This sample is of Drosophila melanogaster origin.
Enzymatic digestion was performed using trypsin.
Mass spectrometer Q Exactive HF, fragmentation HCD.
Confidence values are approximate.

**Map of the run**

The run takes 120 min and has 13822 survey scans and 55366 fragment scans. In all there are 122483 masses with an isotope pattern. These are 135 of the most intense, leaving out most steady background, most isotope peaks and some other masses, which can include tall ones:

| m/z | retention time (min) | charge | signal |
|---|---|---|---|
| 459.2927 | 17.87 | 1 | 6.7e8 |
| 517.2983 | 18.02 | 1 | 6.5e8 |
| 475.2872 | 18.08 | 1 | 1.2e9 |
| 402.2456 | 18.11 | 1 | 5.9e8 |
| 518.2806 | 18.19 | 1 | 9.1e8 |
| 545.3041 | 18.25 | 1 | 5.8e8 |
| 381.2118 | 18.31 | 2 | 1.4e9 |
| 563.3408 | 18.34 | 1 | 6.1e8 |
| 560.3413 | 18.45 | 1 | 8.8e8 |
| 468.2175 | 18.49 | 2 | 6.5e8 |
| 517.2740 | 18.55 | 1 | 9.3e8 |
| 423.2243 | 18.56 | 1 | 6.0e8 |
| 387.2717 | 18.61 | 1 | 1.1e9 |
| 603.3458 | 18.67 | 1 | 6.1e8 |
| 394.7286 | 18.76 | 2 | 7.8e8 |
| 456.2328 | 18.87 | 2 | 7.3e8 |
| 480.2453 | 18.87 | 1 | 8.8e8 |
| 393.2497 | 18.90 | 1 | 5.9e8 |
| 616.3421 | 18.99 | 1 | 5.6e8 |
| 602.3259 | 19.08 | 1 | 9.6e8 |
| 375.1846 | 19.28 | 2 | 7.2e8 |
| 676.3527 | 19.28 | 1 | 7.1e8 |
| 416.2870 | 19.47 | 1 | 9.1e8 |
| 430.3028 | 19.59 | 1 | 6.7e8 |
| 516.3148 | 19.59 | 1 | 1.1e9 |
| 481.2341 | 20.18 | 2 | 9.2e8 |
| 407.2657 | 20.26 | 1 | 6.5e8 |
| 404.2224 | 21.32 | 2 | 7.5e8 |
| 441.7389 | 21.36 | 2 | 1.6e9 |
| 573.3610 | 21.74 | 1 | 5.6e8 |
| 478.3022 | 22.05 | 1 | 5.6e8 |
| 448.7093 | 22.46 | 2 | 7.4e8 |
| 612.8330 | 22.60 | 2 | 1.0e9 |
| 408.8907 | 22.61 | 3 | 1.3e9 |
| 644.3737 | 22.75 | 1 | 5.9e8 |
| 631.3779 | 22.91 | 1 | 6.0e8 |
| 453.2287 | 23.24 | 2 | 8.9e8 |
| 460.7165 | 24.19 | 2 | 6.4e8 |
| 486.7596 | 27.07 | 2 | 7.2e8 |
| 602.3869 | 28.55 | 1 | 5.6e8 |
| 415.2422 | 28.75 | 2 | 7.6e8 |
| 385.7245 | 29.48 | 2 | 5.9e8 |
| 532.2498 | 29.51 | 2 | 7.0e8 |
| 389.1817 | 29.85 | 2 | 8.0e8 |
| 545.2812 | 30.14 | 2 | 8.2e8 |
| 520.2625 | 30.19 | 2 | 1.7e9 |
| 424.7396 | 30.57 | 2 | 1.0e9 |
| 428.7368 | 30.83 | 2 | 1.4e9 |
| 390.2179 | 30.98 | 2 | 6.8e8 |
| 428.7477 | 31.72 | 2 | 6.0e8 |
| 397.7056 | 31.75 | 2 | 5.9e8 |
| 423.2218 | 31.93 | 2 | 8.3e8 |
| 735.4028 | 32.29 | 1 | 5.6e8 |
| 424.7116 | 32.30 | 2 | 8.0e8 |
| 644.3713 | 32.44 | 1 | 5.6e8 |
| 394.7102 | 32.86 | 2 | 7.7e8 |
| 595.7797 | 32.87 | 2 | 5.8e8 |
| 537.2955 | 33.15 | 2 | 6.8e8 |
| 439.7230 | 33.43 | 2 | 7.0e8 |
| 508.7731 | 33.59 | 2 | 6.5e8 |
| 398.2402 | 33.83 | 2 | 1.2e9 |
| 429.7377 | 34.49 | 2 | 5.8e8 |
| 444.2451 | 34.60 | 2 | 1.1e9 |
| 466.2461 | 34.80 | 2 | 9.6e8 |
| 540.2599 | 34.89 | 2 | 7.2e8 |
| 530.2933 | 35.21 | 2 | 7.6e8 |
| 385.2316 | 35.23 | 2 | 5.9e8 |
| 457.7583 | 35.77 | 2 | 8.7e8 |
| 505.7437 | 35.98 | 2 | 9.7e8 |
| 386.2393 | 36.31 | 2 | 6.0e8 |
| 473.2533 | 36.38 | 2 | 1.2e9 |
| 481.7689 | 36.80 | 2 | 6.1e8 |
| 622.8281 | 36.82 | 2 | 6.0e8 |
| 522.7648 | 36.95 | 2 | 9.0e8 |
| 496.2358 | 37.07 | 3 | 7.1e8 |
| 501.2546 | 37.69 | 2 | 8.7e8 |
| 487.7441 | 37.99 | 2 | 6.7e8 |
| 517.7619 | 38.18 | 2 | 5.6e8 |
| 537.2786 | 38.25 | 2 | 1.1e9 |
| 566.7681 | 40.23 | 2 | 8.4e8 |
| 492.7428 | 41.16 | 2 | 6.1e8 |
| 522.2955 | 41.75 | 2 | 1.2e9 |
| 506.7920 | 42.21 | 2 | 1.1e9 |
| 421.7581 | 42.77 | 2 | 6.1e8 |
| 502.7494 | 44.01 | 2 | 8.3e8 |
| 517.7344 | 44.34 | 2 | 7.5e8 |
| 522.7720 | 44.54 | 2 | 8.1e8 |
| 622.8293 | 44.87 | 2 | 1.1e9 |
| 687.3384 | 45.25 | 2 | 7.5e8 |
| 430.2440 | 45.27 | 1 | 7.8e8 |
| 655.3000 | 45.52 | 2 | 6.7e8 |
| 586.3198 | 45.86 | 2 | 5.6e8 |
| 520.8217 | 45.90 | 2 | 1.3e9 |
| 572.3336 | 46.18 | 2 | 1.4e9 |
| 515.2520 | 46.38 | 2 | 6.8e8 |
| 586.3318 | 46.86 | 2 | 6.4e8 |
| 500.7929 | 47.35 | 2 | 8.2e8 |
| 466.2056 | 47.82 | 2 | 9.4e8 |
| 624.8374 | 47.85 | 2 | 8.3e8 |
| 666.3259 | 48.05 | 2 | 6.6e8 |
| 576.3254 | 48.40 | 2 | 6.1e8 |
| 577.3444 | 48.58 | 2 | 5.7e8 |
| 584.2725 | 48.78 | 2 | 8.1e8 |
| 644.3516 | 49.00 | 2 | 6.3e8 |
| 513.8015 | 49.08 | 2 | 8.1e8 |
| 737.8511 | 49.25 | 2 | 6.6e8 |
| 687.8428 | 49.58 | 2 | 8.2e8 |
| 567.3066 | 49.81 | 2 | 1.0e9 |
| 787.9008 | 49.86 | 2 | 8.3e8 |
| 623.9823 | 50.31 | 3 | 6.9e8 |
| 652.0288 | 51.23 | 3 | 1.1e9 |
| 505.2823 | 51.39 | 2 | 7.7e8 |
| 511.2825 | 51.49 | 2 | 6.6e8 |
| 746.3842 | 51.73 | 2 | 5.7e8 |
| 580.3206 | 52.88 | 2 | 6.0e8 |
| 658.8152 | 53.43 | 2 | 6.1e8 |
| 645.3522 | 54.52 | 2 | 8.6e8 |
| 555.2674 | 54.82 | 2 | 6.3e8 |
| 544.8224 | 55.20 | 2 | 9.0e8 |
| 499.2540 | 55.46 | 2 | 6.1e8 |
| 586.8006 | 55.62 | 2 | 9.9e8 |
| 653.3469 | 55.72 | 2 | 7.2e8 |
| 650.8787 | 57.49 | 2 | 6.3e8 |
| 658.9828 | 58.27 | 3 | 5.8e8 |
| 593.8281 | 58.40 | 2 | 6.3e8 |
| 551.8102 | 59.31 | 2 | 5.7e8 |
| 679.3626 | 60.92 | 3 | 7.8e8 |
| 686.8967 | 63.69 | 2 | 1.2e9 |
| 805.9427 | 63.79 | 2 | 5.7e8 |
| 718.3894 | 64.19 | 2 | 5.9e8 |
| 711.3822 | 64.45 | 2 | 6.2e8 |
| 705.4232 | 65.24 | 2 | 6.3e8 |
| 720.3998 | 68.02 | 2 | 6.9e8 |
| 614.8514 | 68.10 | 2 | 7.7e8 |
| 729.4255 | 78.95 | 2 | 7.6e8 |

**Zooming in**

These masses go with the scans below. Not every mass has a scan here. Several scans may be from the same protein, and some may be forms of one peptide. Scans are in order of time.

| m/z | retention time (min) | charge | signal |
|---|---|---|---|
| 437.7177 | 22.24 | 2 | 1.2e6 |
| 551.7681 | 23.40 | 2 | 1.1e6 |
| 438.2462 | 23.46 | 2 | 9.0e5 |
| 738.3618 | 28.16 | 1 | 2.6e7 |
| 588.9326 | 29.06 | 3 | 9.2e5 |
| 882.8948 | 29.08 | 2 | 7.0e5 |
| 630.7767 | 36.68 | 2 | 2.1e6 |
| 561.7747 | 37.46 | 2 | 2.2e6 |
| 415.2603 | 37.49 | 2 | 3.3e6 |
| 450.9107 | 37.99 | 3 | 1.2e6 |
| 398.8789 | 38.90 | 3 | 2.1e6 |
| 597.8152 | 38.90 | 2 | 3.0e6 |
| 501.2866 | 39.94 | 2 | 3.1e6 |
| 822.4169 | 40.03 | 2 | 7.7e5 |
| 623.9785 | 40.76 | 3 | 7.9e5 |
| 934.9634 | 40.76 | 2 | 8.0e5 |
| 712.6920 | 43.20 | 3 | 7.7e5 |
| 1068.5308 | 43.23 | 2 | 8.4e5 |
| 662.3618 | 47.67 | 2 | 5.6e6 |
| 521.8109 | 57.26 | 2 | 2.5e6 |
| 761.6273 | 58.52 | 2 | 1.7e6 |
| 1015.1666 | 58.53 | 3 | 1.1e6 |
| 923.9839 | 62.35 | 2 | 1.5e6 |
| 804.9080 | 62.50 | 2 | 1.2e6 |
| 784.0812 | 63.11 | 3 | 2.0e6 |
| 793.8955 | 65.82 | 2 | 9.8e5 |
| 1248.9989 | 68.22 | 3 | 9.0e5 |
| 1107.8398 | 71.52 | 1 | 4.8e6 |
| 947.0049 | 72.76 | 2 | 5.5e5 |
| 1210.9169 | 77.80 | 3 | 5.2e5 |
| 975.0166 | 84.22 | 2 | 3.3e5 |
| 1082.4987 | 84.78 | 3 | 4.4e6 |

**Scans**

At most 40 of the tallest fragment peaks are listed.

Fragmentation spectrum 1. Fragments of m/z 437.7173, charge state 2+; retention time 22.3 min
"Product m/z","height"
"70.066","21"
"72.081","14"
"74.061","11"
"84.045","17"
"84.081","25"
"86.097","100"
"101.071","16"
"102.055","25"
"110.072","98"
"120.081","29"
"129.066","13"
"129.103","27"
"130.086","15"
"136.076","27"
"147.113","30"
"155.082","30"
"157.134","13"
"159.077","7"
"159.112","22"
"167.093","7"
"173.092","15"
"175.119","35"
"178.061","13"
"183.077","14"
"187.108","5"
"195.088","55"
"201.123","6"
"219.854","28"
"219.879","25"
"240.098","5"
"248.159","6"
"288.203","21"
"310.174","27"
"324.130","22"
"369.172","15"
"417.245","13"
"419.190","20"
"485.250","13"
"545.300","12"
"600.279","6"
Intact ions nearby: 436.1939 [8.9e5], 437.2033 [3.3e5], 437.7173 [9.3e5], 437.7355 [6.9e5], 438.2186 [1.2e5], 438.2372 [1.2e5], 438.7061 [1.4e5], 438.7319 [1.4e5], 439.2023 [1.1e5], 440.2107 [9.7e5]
Candidate: EAEQELR (probable, 95%)
Fragment assignments:
  84.045 Imm-E-H2O
  86.097 Imm-L/I
  101.071 Imm-Q
  102.055 a1
  173.092 a2
  175.119 y1
  183.077 b2-H2O
  288.203 y2
  417.245 y3
  545.300 y4

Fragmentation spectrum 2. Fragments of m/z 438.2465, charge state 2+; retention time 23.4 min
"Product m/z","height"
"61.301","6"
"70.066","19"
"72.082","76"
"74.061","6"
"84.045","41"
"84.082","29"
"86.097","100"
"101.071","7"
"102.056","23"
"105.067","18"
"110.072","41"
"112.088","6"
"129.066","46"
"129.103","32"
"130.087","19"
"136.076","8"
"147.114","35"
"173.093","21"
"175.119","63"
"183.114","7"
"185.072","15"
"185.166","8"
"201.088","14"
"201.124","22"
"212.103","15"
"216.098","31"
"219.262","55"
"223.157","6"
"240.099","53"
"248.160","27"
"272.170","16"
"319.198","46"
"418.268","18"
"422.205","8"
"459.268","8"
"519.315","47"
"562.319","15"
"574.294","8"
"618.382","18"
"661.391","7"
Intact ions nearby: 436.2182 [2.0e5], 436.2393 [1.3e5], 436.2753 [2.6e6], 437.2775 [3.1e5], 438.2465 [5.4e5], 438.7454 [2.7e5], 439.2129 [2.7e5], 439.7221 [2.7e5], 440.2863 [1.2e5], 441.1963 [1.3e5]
Candidate: EQVTVATK (secure, 99%)
Fragment assignments:
  72.082 Imm-V
  74.061 Imm-T
  84.045 Imm-E-H2O
  84.082 Imm-K-NH3
  101.071 Imm-Q
  102.056 a1
  129.103 y1-H2O
  130.087 y1-NH3
  147.114 y1
  201.124 y4-NH3²⁺
  240.099 b2-H2O
  248.160 y2
  319.198 y3
  418.268 y4
  519.315 y5
  618.382 y6

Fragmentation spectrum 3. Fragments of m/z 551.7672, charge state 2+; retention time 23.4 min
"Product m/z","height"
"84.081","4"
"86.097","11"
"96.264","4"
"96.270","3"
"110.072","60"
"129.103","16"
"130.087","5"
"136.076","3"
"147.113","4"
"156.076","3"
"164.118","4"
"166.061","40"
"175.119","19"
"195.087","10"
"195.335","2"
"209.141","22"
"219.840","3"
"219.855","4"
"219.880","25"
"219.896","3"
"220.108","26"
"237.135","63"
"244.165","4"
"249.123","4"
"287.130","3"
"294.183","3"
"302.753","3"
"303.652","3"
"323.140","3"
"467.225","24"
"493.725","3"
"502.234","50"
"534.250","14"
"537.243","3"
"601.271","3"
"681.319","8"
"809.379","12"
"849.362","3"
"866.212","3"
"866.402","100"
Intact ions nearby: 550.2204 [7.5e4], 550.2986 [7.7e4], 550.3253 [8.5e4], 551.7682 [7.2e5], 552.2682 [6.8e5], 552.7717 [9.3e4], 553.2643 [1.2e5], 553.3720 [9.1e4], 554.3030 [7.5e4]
Candidate: VHGQVDYER (secure, 99%)
Fragment assignments:
  110.072 Imm-H
  136.076 Imm-Y
  175.119 y1
  195.087 int HG
  209.141 a2
  237.135 b2
  467.225 y3
  493.725 y8-NH3²⁺
  502.234 y8²⁺
  681.319 y5
  809.379 y6
  866.402 y7

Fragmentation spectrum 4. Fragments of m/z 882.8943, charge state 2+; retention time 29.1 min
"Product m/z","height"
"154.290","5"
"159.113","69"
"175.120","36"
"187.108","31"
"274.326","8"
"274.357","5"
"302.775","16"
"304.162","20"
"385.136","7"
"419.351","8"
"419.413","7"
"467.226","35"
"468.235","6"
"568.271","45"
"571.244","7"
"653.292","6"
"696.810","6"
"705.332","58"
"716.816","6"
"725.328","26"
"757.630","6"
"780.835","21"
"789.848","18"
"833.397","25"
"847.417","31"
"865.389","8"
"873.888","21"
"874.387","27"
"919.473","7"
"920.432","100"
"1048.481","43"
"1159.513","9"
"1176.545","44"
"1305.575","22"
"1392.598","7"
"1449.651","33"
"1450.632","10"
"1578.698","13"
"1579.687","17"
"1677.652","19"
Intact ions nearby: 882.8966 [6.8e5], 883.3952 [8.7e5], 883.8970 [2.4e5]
Candidate: SVEGSEQQSQHTYER (secure, 99%)
Fragment assignments:
  159.113 a2
  175.120 y1
  187.108 b2
  304.162 y2
  467.226 y3
  568.271 y4
  571.244 b6-H2O
  653.292 y10²⁺
  696.810 y11²⁺
  705.332 y5
  716.816 y12-NH3²⁺
  725.328 y12²⁺
  780.835 y13-H2O²⁺
  789.848 y13²⁺
  833.397 y6
  873.888 prec-H2O²⁺
  874.387 prec-NH3²⁺
  920.432 y7
  1048.481 y8
  1159.513 y9-NH3
  1176.545 y9
  1305.575 y10
  1392.598 y11
  1449.651 y12
  1578.698 y13

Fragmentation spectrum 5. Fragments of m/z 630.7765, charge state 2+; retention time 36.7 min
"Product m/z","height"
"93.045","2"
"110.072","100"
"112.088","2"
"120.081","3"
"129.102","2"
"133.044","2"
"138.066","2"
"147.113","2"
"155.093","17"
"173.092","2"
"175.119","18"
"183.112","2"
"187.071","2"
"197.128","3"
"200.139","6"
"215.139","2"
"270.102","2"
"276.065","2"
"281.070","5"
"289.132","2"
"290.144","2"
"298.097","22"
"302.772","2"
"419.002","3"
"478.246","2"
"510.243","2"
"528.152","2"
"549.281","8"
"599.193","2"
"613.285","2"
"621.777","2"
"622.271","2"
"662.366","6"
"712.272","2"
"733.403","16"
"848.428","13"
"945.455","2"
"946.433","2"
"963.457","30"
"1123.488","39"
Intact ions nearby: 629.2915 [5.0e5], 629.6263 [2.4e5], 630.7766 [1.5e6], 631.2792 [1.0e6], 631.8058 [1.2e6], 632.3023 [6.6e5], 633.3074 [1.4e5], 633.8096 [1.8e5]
Candidate: HC(+57.02)DDALATAMR (secure, 99%)
Fragment assignments:
  110.072 Imm-H
  112.088 Imm-R-NH3
  133.044 Imm-C(cam)
  173.092 int AT
  175.119 y1
  187.071 int DA
  270.102 a2
  276.065 int C(+57.02)D
  289.132 y2-NH3
  298.097 b2
  478.246 y4
  528.152 b4
  549.281 y5
  599.193 b5
  621.777 prec-H2O²⁺
  662.366 y6
  712.272 b6
  733.403 y7
  848.428 y8
  945.455 y9-H2O
  946.433 y9-NH3
  963.457 y9
  1123.488 y10

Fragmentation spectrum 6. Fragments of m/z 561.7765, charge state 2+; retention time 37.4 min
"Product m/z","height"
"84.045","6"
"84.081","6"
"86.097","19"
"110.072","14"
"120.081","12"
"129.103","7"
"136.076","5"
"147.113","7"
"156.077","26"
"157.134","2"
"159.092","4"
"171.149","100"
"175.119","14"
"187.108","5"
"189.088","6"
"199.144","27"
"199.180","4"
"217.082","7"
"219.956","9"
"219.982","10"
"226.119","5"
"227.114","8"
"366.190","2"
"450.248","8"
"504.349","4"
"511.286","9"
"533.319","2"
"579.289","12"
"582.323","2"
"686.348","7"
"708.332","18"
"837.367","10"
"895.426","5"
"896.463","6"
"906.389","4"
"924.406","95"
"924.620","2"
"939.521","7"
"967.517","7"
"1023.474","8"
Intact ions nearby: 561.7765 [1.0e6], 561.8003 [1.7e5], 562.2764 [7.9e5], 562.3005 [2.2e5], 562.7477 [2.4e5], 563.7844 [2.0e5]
Candidate: VVSEEEFQR (secure, 99%)
Fragment assignments:
  84.045 Imm-E-H2O
  120.081 Imm-F
  171.149 a2
  175.119 y1
  187.108 int VS
  189.088 int SE-CO
  199.144 b2
  217.082 int SE
  450.248 y3
  579.289 y4
  708.332 y5
  837.367 y6
  906.389 y7-H2O
  924.406 y7
  1023.474 y8

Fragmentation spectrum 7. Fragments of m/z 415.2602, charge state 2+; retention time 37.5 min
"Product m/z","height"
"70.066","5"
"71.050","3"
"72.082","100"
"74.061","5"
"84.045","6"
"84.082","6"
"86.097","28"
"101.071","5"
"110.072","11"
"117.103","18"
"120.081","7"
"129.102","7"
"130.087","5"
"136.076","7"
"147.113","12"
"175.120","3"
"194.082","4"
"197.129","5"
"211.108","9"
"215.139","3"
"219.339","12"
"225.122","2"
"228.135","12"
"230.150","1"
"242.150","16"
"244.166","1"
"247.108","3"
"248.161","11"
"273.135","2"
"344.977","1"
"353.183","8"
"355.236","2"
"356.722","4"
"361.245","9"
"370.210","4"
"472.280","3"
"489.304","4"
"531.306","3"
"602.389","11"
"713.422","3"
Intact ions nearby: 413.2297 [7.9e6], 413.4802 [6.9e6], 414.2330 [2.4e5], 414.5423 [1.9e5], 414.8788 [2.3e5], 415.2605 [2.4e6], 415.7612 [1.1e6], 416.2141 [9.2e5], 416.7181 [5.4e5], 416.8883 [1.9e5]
Candidate: VQLQITK (secure, 99%)
Fragment assignments:
  72.082 Imm-V
  74.061 Imm-T
  84.045 Imm-Q-NH3
  84.082 Imm-K-NH3
  86.097 Imm-L/I
  101.071 Imm-Q
  129.102 y1-H2O
  130.087 y1-NH3
  147.113 y1
  197.129 int IT-H2O
  211.108 b2-NH3
  215.139 int IT
  228.135 b2
  230.150 y2-H2O
  242.150 int QL
  248.161 y2
  355.236 int LQI
  356.722 y6-H2O²⁺
  361.245 y3
  370.210 int QLQ
  472.280 y4-NH3
  489.304 y4
  602.389 y5
  713.422 y6-NH3

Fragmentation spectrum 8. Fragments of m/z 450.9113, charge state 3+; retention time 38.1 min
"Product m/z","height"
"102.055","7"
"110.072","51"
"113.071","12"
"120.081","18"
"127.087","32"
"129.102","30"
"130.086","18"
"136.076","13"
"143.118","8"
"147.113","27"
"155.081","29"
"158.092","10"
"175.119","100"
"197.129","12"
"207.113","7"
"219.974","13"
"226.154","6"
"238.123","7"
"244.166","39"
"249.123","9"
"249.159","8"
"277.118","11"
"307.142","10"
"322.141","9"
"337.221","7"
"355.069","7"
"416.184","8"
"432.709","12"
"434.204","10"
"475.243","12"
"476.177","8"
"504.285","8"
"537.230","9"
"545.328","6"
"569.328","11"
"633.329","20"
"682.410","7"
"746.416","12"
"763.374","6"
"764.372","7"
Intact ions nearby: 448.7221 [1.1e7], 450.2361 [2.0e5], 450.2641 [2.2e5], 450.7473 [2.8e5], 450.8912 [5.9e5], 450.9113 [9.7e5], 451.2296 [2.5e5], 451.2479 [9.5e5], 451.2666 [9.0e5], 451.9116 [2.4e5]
Candidate: HLSHLLLTEC(+57.02)K (favoured, 70%)
Fragment assignments:
  102.055 Imm-E
  110.072 Imm-H
  129.102 y1-H2O
  130.086 y1-NH3
  147.113 y1
  238.123 b4²⁺
  307.142 y2
  475.243 b4
  537.230 y4

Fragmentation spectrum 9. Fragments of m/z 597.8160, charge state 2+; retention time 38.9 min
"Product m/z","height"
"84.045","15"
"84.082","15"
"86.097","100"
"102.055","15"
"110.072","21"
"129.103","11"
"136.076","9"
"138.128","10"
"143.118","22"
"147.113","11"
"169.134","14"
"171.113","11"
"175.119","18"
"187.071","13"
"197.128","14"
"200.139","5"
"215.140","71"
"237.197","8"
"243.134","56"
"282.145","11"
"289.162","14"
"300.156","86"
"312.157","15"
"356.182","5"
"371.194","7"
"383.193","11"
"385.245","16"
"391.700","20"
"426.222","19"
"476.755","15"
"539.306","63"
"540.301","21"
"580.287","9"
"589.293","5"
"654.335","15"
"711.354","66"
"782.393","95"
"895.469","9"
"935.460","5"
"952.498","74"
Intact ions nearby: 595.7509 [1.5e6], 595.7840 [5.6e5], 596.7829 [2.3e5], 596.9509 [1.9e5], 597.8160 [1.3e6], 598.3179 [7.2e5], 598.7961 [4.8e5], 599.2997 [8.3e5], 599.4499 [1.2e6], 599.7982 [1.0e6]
Candidate: LEGLAGDLHNR (secure, 99%)
Fragment assignments:
  84.045 Imm-E-H2O
  86.097 Imm-L/I
  102.055 Imm-E
  110.072 Imm-H
  143.118 int GL-CO
  171.113 int GL
  175.119 y1
  187.071 int EG
  215.140 a2
  243.134 b2
  282.145 b3-H2O
  289.162 y2
  300.156 b3
  356.182 y6²⁺
  371.194 int EGLA
  391.700 y7²⁺
  426.222 y3
  476.755 y9²⁺
  539.306 y4
  654.335 y5
  711.354 y6
  782.393 y7
  895.469 y8
  952.498 y9

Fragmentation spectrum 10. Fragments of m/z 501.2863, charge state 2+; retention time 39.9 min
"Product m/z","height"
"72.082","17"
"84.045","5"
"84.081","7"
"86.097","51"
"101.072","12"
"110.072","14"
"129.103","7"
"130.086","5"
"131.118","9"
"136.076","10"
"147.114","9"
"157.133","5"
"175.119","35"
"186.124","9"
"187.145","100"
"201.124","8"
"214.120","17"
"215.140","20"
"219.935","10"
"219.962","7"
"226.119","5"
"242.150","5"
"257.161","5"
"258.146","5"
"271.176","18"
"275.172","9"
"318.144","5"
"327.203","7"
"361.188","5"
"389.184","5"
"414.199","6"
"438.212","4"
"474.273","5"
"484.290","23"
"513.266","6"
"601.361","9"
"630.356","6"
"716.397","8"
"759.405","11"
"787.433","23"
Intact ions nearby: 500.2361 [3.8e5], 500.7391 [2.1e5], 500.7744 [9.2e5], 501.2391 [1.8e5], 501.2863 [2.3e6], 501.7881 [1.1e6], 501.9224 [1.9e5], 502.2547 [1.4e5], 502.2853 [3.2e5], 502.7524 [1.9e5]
Candidate: TLADINVQK (secure, 99%)
Fragment assignments:
  72.082 Imm-V
  84.045 Imm-Q-NH3
  84.081 Imm-K-NH3
  86.097 Imm-L/I
  101.072 Imm-Q
  129.103 y1-H2O
  130.086 y1-NH3
  147.114 y1
  186.124 int NV-CO
  187.145 a2
  214.120 int NV
  215.140 b2
  257.161 y2-H2O
  258.146 y2-NH3
  275.172 y2
  327.203 int INV
  414.199 int ADIN
  716.397 y6
  787.433 y7

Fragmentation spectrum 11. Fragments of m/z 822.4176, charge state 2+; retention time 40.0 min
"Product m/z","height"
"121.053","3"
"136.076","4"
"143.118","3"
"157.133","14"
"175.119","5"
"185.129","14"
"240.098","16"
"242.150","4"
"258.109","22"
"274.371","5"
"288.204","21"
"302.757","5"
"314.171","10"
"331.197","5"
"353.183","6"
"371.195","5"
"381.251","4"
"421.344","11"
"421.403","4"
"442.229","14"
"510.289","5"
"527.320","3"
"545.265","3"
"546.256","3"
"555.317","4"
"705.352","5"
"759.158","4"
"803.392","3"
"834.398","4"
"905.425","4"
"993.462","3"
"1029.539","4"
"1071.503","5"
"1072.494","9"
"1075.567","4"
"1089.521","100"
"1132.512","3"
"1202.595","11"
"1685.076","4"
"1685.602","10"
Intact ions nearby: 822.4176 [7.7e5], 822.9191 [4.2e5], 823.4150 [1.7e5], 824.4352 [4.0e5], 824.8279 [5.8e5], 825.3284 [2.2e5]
Candidate: ALEQLPSAENQQTSK (secure, 99%)
Fragment assignments:
  157.133 a2
  185.129 b2
  240.098 int EQ-H2O
  242.150 int QL
  258.109 int EQ
  314.171 b3
  353.183 int LEQ-H2O
  371.195 int LEQ
  442.229 b4
  527.320 a5
  545.265 y10²⁺
  555.317 b5
  705.352 y6
  834.398 y7
  905.425 y8
  1071.503 y10-H2O
  1072.494 y10-NH3
  1089.521 y10
  1202.595 y11

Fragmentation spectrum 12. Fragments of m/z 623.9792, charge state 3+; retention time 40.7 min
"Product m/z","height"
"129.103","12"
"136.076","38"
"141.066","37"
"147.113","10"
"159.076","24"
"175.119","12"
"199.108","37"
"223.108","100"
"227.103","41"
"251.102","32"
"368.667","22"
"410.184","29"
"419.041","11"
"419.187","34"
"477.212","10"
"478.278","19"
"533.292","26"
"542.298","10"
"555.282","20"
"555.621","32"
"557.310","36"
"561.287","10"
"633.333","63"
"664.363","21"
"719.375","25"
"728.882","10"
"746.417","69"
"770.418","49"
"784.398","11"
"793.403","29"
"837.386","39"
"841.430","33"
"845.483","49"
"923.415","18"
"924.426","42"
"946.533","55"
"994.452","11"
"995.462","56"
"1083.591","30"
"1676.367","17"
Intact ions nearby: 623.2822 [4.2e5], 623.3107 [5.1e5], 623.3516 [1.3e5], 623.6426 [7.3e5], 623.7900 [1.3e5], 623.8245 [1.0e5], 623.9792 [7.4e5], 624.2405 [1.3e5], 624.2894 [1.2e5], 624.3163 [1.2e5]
Candidate: ADPEEGSVHTVITQQTR isolated at M+2 (probable, 90%)
Fragment assignments:
  159.076 a2
  175.119 y1
  533.292 y9-H2O²⁺
  542.298 y9²⁺
  561.287 y15³⁺
  633.333 y5
  719.375 y13-H2O²⁺
  746.417 y6
  784.398 y14-NH3²⁺
  841.430 y15²⁺
  845.483 y7
  946.533 y8
  1083.591 y9

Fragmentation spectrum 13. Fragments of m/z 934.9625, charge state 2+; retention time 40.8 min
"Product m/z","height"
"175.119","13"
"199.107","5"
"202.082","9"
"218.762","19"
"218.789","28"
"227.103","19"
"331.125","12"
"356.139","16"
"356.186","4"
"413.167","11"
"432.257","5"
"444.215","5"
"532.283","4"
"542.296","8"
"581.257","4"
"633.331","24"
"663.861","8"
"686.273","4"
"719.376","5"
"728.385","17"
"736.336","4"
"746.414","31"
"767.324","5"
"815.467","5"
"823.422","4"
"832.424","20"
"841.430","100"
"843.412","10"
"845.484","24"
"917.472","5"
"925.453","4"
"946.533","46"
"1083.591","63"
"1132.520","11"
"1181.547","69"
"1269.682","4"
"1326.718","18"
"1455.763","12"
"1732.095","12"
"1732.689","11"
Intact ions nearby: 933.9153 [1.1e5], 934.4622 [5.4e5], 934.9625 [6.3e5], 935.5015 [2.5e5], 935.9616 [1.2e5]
Candidate: ADPEEGSVHTVITQQTR isolated at M+1 (secure, 99%)
Fragment assignments:
  175.119 y1
  199.107 int PE-CO
  227.103 int PE
  413.167 b4
  532.283 y4
  542.296 y9²⁺
  633.331 y5
  663.861 y12²⁺
  719.376 y13-H2O²⁺
  728.385 y13²⁺
  746.414 y6
  767.324 b8-H2O
  832.424 y15-H2O²⁺
  841.430 y15²⁺
  845.484 y7
  925.453 prec-H2O²⁺
  946.533 y8
  1083.591 y9
  1269.682 y11
  1326.718 y12
  1455.763 y13

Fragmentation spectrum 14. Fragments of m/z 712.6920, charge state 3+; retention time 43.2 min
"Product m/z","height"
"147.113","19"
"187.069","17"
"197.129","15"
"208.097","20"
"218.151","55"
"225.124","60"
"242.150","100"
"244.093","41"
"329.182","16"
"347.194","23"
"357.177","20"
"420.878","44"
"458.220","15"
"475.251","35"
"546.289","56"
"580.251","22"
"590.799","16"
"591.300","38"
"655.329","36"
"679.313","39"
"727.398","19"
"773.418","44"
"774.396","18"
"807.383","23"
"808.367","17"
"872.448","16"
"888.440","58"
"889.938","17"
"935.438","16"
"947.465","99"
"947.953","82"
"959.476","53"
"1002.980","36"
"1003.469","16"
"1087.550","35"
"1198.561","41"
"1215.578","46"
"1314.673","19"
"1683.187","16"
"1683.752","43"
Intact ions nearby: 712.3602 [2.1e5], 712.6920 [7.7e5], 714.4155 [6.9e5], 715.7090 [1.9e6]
Candidate: LQDAQQHVQQADNLAQEAK isolated at M+1 (secure, 99%)
Fragment assignments:
  147.113 y1
  218.151 y2
  225.124 b2-NH3
  242.150 b2
  244.093 int QD
  329.182 a3
  347.194 y3
  357.177 b3
  458.220 y4-NH3
  475.251 y4
  546.289 y5
  773.418 y7
  888.440 y8
  889.938 y16²⁺
  947.465 y17²⁺
  959.476 y9
  1002.980 y18-NH3²⁺
  1087.550 y10
  1198.561 y11-NH3
  1215.578 y11
  1314.673 y12

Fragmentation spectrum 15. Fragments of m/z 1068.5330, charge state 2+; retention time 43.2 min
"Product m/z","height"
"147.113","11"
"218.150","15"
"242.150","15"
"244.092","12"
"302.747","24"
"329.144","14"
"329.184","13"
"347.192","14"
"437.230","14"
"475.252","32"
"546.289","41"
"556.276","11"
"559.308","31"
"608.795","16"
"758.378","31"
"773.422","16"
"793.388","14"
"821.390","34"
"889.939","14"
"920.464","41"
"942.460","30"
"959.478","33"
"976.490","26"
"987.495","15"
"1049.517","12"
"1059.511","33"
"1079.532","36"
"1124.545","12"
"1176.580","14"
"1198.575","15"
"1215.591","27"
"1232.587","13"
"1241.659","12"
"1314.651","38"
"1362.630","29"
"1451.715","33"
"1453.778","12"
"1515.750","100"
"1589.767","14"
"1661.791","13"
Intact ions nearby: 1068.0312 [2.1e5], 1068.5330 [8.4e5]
Candidate: LQDAQQHVQQADNLAQEAK isolated at M+1 (secure, 99%)
Fragment assignments:
  147.113 y1
  218.150 y2
  242.150 b2
  244.092 int QD
  329.144 int AQE
  329.184 a3
  347.192 y3
  475.252 y4
  546.289 y5
  556.276 b5
  773.422 y7
  821.390 b7
  889.939 y16²⁺
  920.464 b8
  942.460 y9-NH3
  959.478 y9
  1059.511 prec-NH3²⁺
  1176.580 b10
  1198.575 y11-NH3
  1215.591 y11
  1314.651 y12
  1362.630 b12
  1451.715 y13
  1589.767 b14

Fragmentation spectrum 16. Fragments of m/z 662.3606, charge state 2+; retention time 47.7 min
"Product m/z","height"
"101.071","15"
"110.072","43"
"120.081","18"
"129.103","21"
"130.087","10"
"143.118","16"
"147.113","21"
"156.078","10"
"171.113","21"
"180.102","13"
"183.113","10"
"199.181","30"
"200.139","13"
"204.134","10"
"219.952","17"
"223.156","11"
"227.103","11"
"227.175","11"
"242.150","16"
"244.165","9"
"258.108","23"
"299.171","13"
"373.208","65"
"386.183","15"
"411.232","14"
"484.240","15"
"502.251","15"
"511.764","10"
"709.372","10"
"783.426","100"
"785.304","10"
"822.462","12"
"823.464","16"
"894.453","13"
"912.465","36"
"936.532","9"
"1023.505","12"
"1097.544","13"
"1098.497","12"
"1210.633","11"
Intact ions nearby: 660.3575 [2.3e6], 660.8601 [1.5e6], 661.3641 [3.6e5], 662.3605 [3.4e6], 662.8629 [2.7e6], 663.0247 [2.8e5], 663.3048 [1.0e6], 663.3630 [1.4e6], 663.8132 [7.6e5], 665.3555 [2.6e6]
Candidate: IGLQEPAIEPEK (secure, 99%)
Fragment assignments:
  101.071 Imm-Q
  129.103 y1-H2O
  130.087 y1-NH3
  143.118 a2
  147.113 y1
  171.113 b2
  227.103 int EP
  242.150 int LQ
  258.108 int QE
  299.171 int GLQ
  373.208 y3
  484.240 y4-H2O
  502.251 y4
  511.764 y9-H2O²⁺
  783.426 y7
  894.453 y8-H2O
  912.465 y8
  1023.505 y9-NH3
  1210.633 y11

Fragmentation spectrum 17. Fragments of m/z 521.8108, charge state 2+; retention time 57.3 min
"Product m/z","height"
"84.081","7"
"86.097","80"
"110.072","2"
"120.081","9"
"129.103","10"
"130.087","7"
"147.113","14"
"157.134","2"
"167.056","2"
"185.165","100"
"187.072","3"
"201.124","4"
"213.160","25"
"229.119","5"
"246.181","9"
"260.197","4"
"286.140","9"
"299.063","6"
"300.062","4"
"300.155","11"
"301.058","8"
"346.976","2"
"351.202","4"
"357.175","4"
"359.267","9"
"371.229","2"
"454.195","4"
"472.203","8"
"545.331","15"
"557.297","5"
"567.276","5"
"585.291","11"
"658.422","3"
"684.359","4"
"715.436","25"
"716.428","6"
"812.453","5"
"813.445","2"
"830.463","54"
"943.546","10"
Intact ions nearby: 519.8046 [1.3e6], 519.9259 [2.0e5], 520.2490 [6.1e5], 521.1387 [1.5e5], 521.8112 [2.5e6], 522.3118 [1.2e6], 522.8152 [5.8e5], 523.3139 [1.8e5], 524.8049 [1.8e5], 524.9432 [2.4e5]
Candidate: VLDGLGELVK (secure, 99%)
Fragment assignments:
  84.081 Imm-K-NH3
  86.097 Imm-L/I
  129.103 y1-H2O
  130.087 y1-NH3
  147.113 y1
  185.165 a2
  187.072 int GE
  201.124 int LD-CO
  213.160 b2
  229.119 int LD
  246.181 y2
  286.140 int LDG
  300.155 int LGE
  357.175 int GLGE
  359.267 y3
  545.331 y5
  684.359 b7
  715.436 y7
  812.453 y8-H2O
  830.463 y8
  943.546 y9

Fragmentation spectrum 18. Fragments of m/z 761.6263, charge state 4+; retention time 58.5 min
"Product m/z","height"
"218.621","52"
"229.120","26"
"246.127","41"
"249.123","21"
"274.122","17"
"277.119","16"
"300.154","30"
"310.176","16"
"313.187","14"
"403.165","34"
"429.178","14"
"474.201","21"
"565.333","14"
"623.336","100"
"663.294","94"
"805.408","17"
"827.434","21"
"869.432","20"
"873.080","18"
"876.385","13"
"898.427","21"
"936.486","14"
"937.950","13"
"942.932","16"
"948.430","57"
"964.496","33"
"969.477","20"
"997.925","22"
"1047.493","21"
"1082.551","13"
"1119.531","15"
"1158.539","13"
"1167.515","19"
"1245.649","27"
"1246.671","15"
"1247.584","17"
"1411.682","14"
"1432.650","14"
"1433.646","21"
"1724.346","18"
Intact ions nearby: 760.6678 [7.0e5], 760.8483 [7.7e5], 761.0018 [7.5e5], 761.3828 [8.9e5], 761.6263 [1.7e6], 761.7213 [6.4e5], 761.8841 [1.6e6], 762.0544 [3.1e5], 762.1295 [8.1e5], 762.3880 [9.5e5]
Candidate: LAQLDELEQQHEAAQQQLAHLC(+57.02)QNAR isolated at M+1 (probable, 85%)
Fragment assignments:
  300.154 y7³⁺
  313.187 b3
  869.432 y15²⁺
  873.080 y22³⁺
  898.427 y7
  937.950 y16²⁺
  969.477 y8
  1082.551 y9

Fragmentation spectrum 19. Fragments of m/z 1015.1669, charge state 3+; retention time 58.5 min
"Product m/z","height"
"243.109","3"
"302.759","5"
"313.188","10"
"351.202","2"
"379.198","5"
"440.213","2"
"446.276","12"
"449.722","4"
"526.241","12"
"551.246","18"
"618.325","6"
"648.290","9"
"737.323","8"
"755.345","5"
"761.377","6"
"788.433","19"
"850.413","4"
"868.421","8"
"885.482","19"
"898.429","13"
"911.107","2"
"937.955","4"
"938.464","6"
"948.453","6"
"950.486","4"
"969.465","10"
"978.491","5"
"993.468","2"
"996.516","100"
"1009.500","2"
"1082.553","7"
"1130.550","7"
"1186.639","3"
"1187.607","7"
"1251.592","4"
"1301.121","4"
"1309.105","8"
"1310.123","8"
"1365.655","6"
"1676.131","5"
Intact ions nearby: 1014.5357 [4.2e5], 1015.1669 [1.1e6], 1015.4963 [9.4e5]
Candidate: LAQLDELEQQHEAAQQQLAHLC(+57.02)QNAR isolated at M+1 (probable, 90%)
Fragment assignments:
  313.188 b3
  449.722 y7²⁺
  648.290 y5
  761.377 y6
  898.429 y7
  937.955 y16²⁺
  938.464 y16²⁺ 13C
  969.465 y8
  993.468 y17-NH3²⁺
  1082.553 y9
  1130.550 y19²⁺
  1251.592 y21²⁺
  1309.105 y22²⁺
  1365.655 y23²⁺

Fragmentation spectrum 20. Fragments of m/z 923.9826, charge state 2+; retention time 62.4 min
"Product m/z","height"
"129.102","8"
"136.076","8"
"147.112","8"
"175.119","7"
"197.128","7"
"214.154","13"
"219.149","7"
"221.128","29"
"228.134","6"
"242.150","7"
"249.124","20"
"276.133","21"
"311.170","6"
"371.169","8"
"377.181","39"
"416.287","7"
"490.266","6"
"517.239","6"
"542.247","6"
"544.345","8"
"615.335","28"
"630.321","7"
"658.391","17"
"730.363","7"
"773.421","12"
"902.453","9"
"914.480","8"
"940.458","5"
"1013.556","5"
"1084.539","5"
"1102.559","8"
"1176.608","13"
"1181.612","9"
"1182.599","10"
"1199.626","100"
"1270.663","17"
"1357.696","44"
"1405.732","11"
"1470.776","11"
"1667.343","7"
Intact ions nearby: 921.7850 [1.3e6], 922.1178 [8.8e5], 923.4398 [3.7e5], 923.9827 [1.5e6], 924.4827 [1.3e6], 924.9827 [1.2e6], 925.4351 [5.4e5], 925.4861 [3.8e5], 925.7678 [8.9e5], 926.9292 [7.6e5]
Candidate: TFQISAPSLEDNGAGVLK (secure, 99%)
Fragment assignments:
  129.102 y1-H2O
  147.112 y1
  214.154 int QI-CO
  221.128 a2
  228.134 int AGV
  242.150 int QI
  249.124 b2
  276.133 int FQ
  377.181 b3
  416.287 y4
  490.266 b4
  542.247 int PSLED
  544.345 y6
  630.321 b6-H2O
  658.391 y7
  773.421 y8
  902.453 y9
  1181.612 y12-H2O
  1182.599 y12-NH3
  1199.626 y12
  1270.663 y13
  1357.696 y14
  1470.776 y15

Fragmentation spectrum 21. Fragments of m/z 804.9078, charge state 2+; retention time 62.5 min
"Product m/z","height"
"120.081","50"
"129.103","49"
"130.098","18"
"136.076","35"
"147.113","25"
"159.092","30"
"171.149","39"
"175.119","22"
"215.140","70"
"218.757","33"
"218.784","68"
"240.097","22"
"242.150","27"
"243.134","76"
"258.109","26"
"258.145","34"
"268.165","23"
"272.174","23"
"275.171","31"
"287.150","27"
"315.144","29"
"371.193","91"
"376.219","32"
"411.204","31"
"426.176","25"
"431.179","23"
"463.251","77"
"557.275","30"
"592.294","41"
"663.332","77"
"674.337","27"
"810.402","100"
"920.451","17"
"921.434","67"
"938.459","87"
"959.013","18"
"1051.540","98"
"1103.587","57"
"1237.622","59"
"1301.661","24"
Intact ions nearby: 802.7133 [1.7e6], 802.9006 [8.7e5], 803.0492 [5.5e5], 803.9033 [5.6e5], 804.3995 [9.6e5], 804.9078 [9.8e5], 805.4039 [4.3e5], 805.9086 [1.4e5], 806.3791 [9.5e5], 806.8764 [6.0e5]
Candidate: LEQWLQFAESTQK isolated at M+1 (secure, 99%)
Fragment assignments:
  120.081 Imm-F
  129.103 y1-H2O
  147.113 y1
  159.092 Imm-W
  215.140 a2
  240.097 int EQ-H2O
  242.150 int LQ
  243.134 b2
  258.109 int EQ
  258.145 y2-NH3
  275.171 y2
  287.150 int QW-CO
  315.144 int QW
  371.193 b3
  376.219 y3
  463.251 y4
  557.275 b4
  592.294 y5
  663.332 y6
  674.337 y11-H2O²⁺
  810.402 y7
  920.451 y8-H2O
  921.434 y8-NH3
  938.459 y8
  1051.540 y9
  1237.622 y10

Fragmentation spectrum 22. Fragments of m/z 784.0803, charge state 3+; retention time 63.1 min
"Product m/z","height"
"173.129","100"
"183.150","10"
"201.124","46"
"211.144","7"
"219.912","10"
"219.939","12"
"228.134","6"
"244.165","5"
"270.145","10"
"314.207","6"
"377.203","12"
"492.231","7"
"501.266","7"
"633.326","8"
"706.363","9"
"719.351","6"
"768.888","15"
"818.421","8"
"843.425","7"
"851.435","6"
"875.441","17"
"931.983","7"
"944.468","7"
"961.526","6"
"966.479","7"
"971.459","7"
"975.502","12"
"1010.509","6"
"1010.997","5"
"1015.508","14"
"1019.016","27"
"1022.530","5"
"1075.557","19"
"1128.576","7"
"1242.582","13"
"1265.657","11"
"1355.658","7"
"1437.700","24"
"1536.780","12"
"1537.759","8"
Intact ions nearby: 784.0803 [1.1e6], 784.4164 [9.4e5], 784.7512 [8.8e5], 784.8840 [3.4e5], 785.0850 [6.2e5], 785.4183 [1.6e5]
Candidate: SIISSLNVVGDHLATHTLDTEK (secure, 99%)
Fragment assignments:
  173.129 a2
  201.124 b2
  228.134 int LN
  314.207 b3
  377.203 y3
  492.231 y4
  633.326 y11²⁺
  706.363 y6
  719.351 y13²⁺
  768.888 y14²⁺
  818.421 y15²⁺
  843.425 y7
  875.441 y16²⁺
  931.983 y17²⁺
  944.468 y8
  975.502 y18²⁺
  1010.509 y19-NH3²⁺
  1015.508 y9
  1019.016 y19²⁺
  1075.557 y20²⁺
  1265.657 y11
  1437.700 y13
  1536.780 y14

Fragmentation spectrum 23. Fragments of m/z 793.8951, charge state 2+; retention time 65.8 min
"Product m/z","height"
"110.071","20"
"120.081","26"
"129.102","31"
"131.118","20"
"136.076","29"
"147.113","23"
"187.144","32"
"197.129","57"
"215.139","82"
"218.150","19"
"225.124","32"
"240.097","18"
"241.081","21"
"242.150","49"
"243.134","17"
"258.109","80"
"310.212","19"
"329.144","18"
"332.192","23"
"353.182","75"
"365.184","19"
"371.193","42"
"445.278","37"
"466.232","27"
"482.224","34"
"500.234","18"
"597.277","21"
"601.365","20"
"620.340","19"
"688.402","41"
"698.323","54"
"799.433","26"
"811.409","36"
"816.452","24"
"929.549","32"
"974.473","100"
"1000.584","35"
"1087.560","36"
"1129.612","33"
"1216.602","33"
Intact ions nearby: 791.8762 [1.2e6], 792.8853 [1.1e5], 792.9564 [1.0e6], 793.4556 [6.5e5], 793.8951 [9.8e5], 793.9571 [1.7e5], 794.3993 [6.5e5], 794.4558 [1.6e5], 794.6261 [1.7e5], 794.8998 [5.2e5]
Candidate: ELQEIYLTMTSMK (secure, 99%)
Fragment assignments:
  129.102 y1-H2O
  136.076 Imm-Y
  147.113 y1
  215.139 a2
  225.124 b2-H2O
  240.097 int QE-H2O
  242.150 int LQ
  243.134 b2
  258.109 int QE
  353.182 b3-H2O
  365.184 y3
  371.193 b3
  466.232 y4
  482.224 b4-H2O
  500.234 b4
  597.277 y5
  698.323 y6
  811.409 y7
  974.473 y8
  1087.560 y9
  1216.602 y10

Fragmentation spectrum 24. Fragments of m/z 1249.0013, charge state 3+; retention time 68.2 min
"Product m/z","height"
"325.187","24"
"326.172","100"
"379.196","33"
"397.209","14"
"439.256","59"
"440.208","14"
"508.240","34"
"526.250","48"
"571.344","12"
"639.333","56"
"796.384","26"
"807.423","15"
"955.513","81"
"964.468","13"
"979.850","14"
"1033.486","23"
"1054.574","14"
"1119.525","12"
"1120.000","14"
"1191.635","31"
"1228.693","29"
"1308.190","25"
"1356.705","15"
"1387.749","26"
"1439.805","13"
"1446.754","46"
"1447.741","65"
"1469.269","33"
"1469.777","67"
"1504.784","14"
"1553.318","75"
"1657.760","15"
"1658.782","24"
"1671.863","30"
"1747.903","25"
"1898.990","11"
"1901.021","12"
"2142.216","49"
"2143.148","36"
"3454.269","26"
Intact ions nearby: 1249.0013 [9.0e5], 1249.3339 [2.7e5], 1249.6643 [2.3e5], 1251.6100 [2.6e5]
Candidate: EAPVELPAPQVDVEQPVVVATTSPVHVPTADVVEPK isolated at M+1 (probable, 90%)
Fragment assignments:
  325.187 int PQV
  326.172 int PVE
  379.196 b4-H2O
  397.209 b4
  439.256 int PVEL
  508.240 b5-H2O
  526.250 b5
  571.344 y5
  639.333 b6
  807.423 b8
  955.513 y9
  1054.574 y10
  1191.635 y11
  1356.705 y26²⁺
  1387.749 y13
  1469.269 y28²⁺
  1469.777 y28²⁺ 13C
  1504.784 y29²⁺
  1553.318 y30²⁺
  1747.903 y17
  2142.216 y21

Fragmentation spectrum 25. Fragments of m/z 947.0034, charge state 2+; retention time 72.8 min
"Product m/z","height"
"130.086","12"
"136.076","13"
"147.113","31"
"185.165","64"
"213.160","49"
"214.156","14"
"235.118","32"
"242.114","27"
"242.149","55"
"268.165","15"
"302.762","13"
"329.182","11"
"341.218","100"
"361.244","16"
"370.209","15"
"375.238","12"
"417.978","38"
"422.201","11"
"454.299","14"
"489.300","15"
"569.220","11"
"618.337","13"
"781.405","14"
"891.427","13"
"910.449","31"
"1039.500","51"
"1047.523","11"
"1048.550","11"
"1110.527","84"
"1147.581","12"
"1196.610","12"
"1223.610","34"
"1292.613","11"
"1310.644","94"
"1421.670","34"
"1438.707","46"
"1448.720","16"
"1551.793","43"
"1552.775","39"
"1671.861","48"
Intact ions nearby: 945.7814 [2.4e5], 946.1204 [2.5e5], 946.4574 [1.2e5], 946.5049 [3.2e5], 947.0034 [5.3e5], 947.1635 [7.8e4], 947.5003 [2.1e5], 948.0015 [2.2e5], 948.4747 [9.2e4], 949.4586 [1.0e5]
Candidate: VLQLQSLAEEYEQTLK isolated at M+1 (secure, 99%)
Fragment assignments:
  130.086 y1-NH3
  136.076 Imm-Y
  147.113 y1
  185.165 a2
  213.160 b2
  214.156 int LQ-CO
  242.149 int LQ
  329.182 int LQS
  341.218 b3
  361.244 y3
  370.209 int QLQ
  454.299 b4
  489.300 y4
  618.337 y5
  781.405 y6
  910.449 y7
  1039.500 y8
  1110.527 y9
  1223.610 y10
  1310.644 y11
  1421.670 y12-NH3
  1438.707 y12
  1551.793 y13

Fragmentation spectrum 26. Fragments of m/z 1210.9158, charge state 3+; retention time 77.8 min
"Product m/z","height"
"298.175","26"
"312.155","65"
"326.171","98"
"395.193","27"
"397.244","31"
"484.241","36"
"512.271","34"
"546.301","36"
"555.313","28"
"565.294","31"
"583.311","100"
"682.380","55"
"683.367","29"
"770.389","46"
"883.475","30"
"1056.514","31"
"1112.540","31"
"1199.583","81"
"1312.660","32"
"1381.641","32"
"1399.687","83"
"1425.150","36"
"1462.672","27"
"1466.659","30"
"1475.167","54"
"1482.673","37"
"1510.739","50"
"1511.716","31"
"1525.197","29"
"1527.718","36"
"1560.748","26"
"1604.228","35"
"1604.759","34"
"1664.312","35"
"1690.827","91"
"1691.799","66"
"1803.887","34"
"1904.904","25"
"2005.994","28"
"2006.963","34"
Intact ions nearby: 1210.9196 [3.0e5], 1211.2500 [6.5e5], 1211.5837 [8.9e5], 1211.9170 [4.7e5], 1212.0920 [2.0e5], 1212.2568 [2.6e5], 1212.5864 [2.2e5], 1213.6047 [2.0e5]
Candidate: VPDLSAVTSADYDQYTTLYQSLSNDISHHYVK (secure, 99%)
Fragment assignments:
  312.155 b3
  326.171 int PDL
  484.241 int PDLSA
  512.271 b5
  546.301 y4
  555.313 a6
  565.294 b6-H2O
  583.311 b6
  682.380 b7
  683.367 y5
  770.389 y6
  883.475 y7
  1056.514 b11
  1112.540 y9
  1199.583 y10
  1312.660 y11
  1399.687 y12
  1462.672 b14
  1466.659 y25-NH3²⁺
  1475.167 y25²⁺
  1510.739 y13-NH3
  1690.827 y14
  1803.887 y15
  2005.994 y17

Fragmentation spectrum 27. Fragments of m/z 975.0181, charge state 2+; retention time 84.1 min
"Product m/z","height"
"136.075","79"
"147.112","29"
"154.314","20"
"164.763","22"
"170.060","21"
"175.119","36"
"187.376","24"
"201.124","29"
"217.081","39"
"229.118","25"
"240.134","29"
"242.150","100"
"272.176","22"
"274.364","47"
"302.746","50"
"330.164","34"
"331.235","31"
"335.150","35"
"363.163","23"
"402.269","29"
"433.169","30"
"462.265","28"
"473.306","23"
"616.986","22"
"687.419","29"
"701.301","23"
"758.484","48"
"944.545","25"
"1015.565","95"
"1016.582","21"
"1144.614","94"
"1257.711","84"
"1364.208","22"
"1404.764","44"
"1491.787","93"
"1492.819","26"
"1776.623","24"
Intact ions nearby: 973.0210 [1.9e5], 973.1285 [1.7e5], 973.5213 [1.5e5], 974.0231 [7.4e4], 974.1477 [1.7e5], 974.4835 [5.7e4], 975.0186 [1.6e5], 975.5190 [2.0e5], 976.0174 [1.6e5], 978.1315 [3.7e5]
Candidate: TDIQSFLEAEQTLAAALK (secure, 99%)
Fragment assignments:
  147.112 y1
  201.124 int DI-CO
  217.081 b2
  229.118 int DI
  242.150 int IQ
  330.164 b3
  331.235 y3
  363.163 int QSF
  402.269 y4
  473.306 y5
  944.545 y9
  1015.565 y10
  1144.614 y11
  1404.764 y13
  1491.787 y14

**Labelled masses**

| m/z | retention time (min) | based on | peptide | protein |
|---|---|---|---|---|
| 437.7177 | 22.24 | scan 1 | EAEQELR | Msp300 |
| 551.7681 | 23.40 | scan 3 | VHGQVDYER | Msp300 |
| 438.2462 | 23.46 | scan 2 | EQVTVATK | Msp300 |
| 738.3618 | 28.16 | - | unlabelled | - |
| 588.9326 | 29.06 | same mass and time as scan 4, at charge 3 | SVEGSEQQSQHTYER | Msp300 |
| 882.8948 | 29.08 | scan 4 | SVEGSEQQSQHTYER | Msp300 |
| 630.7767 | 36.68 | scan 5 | HC(+57.02)DDALATAMR | Msp300 |
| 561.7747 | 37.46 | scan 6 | VVSEEEFQR | Msp300 |
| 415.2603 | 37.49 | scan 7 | VQLQITK | Msp300 |
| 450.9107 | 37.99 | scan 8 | HLSHLLLTEC(+57.02)K (uncertain) | Msp300, if the peptide is right |
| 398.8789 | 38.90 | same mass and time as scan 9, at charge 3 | LEGLAGDLHNR | Msp300 |
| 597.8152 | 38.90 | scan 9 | LEGLAGDLHNR | Msp300 |
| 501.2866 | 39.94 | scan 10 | TLADINVQK | Msp300 |
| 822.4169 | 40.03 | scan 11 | ALEQLPSAENQQTSK | Msp300 |
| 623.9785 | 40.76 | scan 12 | ADPEEGSVHTVITQQTR isolated at M+2 | Msp300 |
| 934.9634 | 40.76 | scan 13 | ADPEEGSVHTVITQQTR isolated at M+1 | Msp300 |
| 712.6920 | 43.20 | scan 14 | LQDAQQHVQQADNLAQEAK isolated at M+1 | Msp300 |
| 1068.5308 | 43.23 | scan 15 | LQDAQQHVQQADNLAQEAK isolated at M+1 | Msp300 |
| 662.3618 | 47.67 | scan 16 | IGLQEPAIEPEK | Msp300 |
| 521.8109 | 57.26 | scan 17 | VLDGLGELVK | Msp300 |
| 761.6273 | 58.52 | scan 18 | LAQLDELEQQHEAAQQQLAHLC(+57.02)QNAR isolated at M+1 | Msp300 |
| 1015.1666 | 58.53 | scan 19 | LAQLDELEQQHEAAQQQLAHLC(+57.02)QNAR isolated at M+1 | Msp300 |
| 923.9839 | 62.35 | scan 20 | TFQISAPSLEDNGAGVLK | Msp300 |
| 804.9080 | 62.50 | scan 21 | LEQWLQFAESTQK isolated at M+1 | Msp300 |
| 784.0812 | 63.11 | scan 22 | SIISSLNVVGDHLATHTLDTEK | Msp300 |
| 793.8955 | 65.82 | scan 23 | ELQEIYLTMTSMK | Msp300 |
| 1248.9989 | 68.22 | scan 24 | EAPVELPAPQVDVEQPVVVATTSPVHVPTADVVEPK isolated at M+1 | Msp300 |
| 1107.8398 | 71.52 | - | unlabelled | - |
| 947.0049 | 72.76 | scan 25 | VLQLQSLAEEYEQTLK isolated at M+1 | Msp300 |
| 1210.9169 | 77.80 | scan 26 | VPDLSAVTSADYDQYTTLYQSLSNDISHHYVK | Msp300 |
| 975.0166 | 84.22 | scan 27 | TDIQSFLEAEQTLAAALK | Msp300 |
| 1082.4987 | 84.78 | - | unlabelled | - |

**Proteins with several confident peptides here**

- Scans 1, 2, 3, 4, 5, 6, 7, 9, 10, 11, 12, 13, 14, 15, 16, 17, 18, 19, 20, 21, 22, 23, 24, 25, 26 and 27: 23 peptides of Muscle-specific protein 300 kDa (Msp300, M9MRD1). These scans cover residues 8240-8248, 8282-8291, 8545-8552, 8808-8824, 8941-8949, 9015-9050, 9208-9225, 9340-9357, 9854-9860, 10176-10201, 10237-10252, 10366-10397, 10465-10471, 10572-10584, 10617-10628, 10794-10802, 10810-10820, 11247-11257, 11755-11769, 11786-11804, 12011-12023, 12054-12075 and 12181-12195 of its 12345 residues. Scan 8 may belong here too.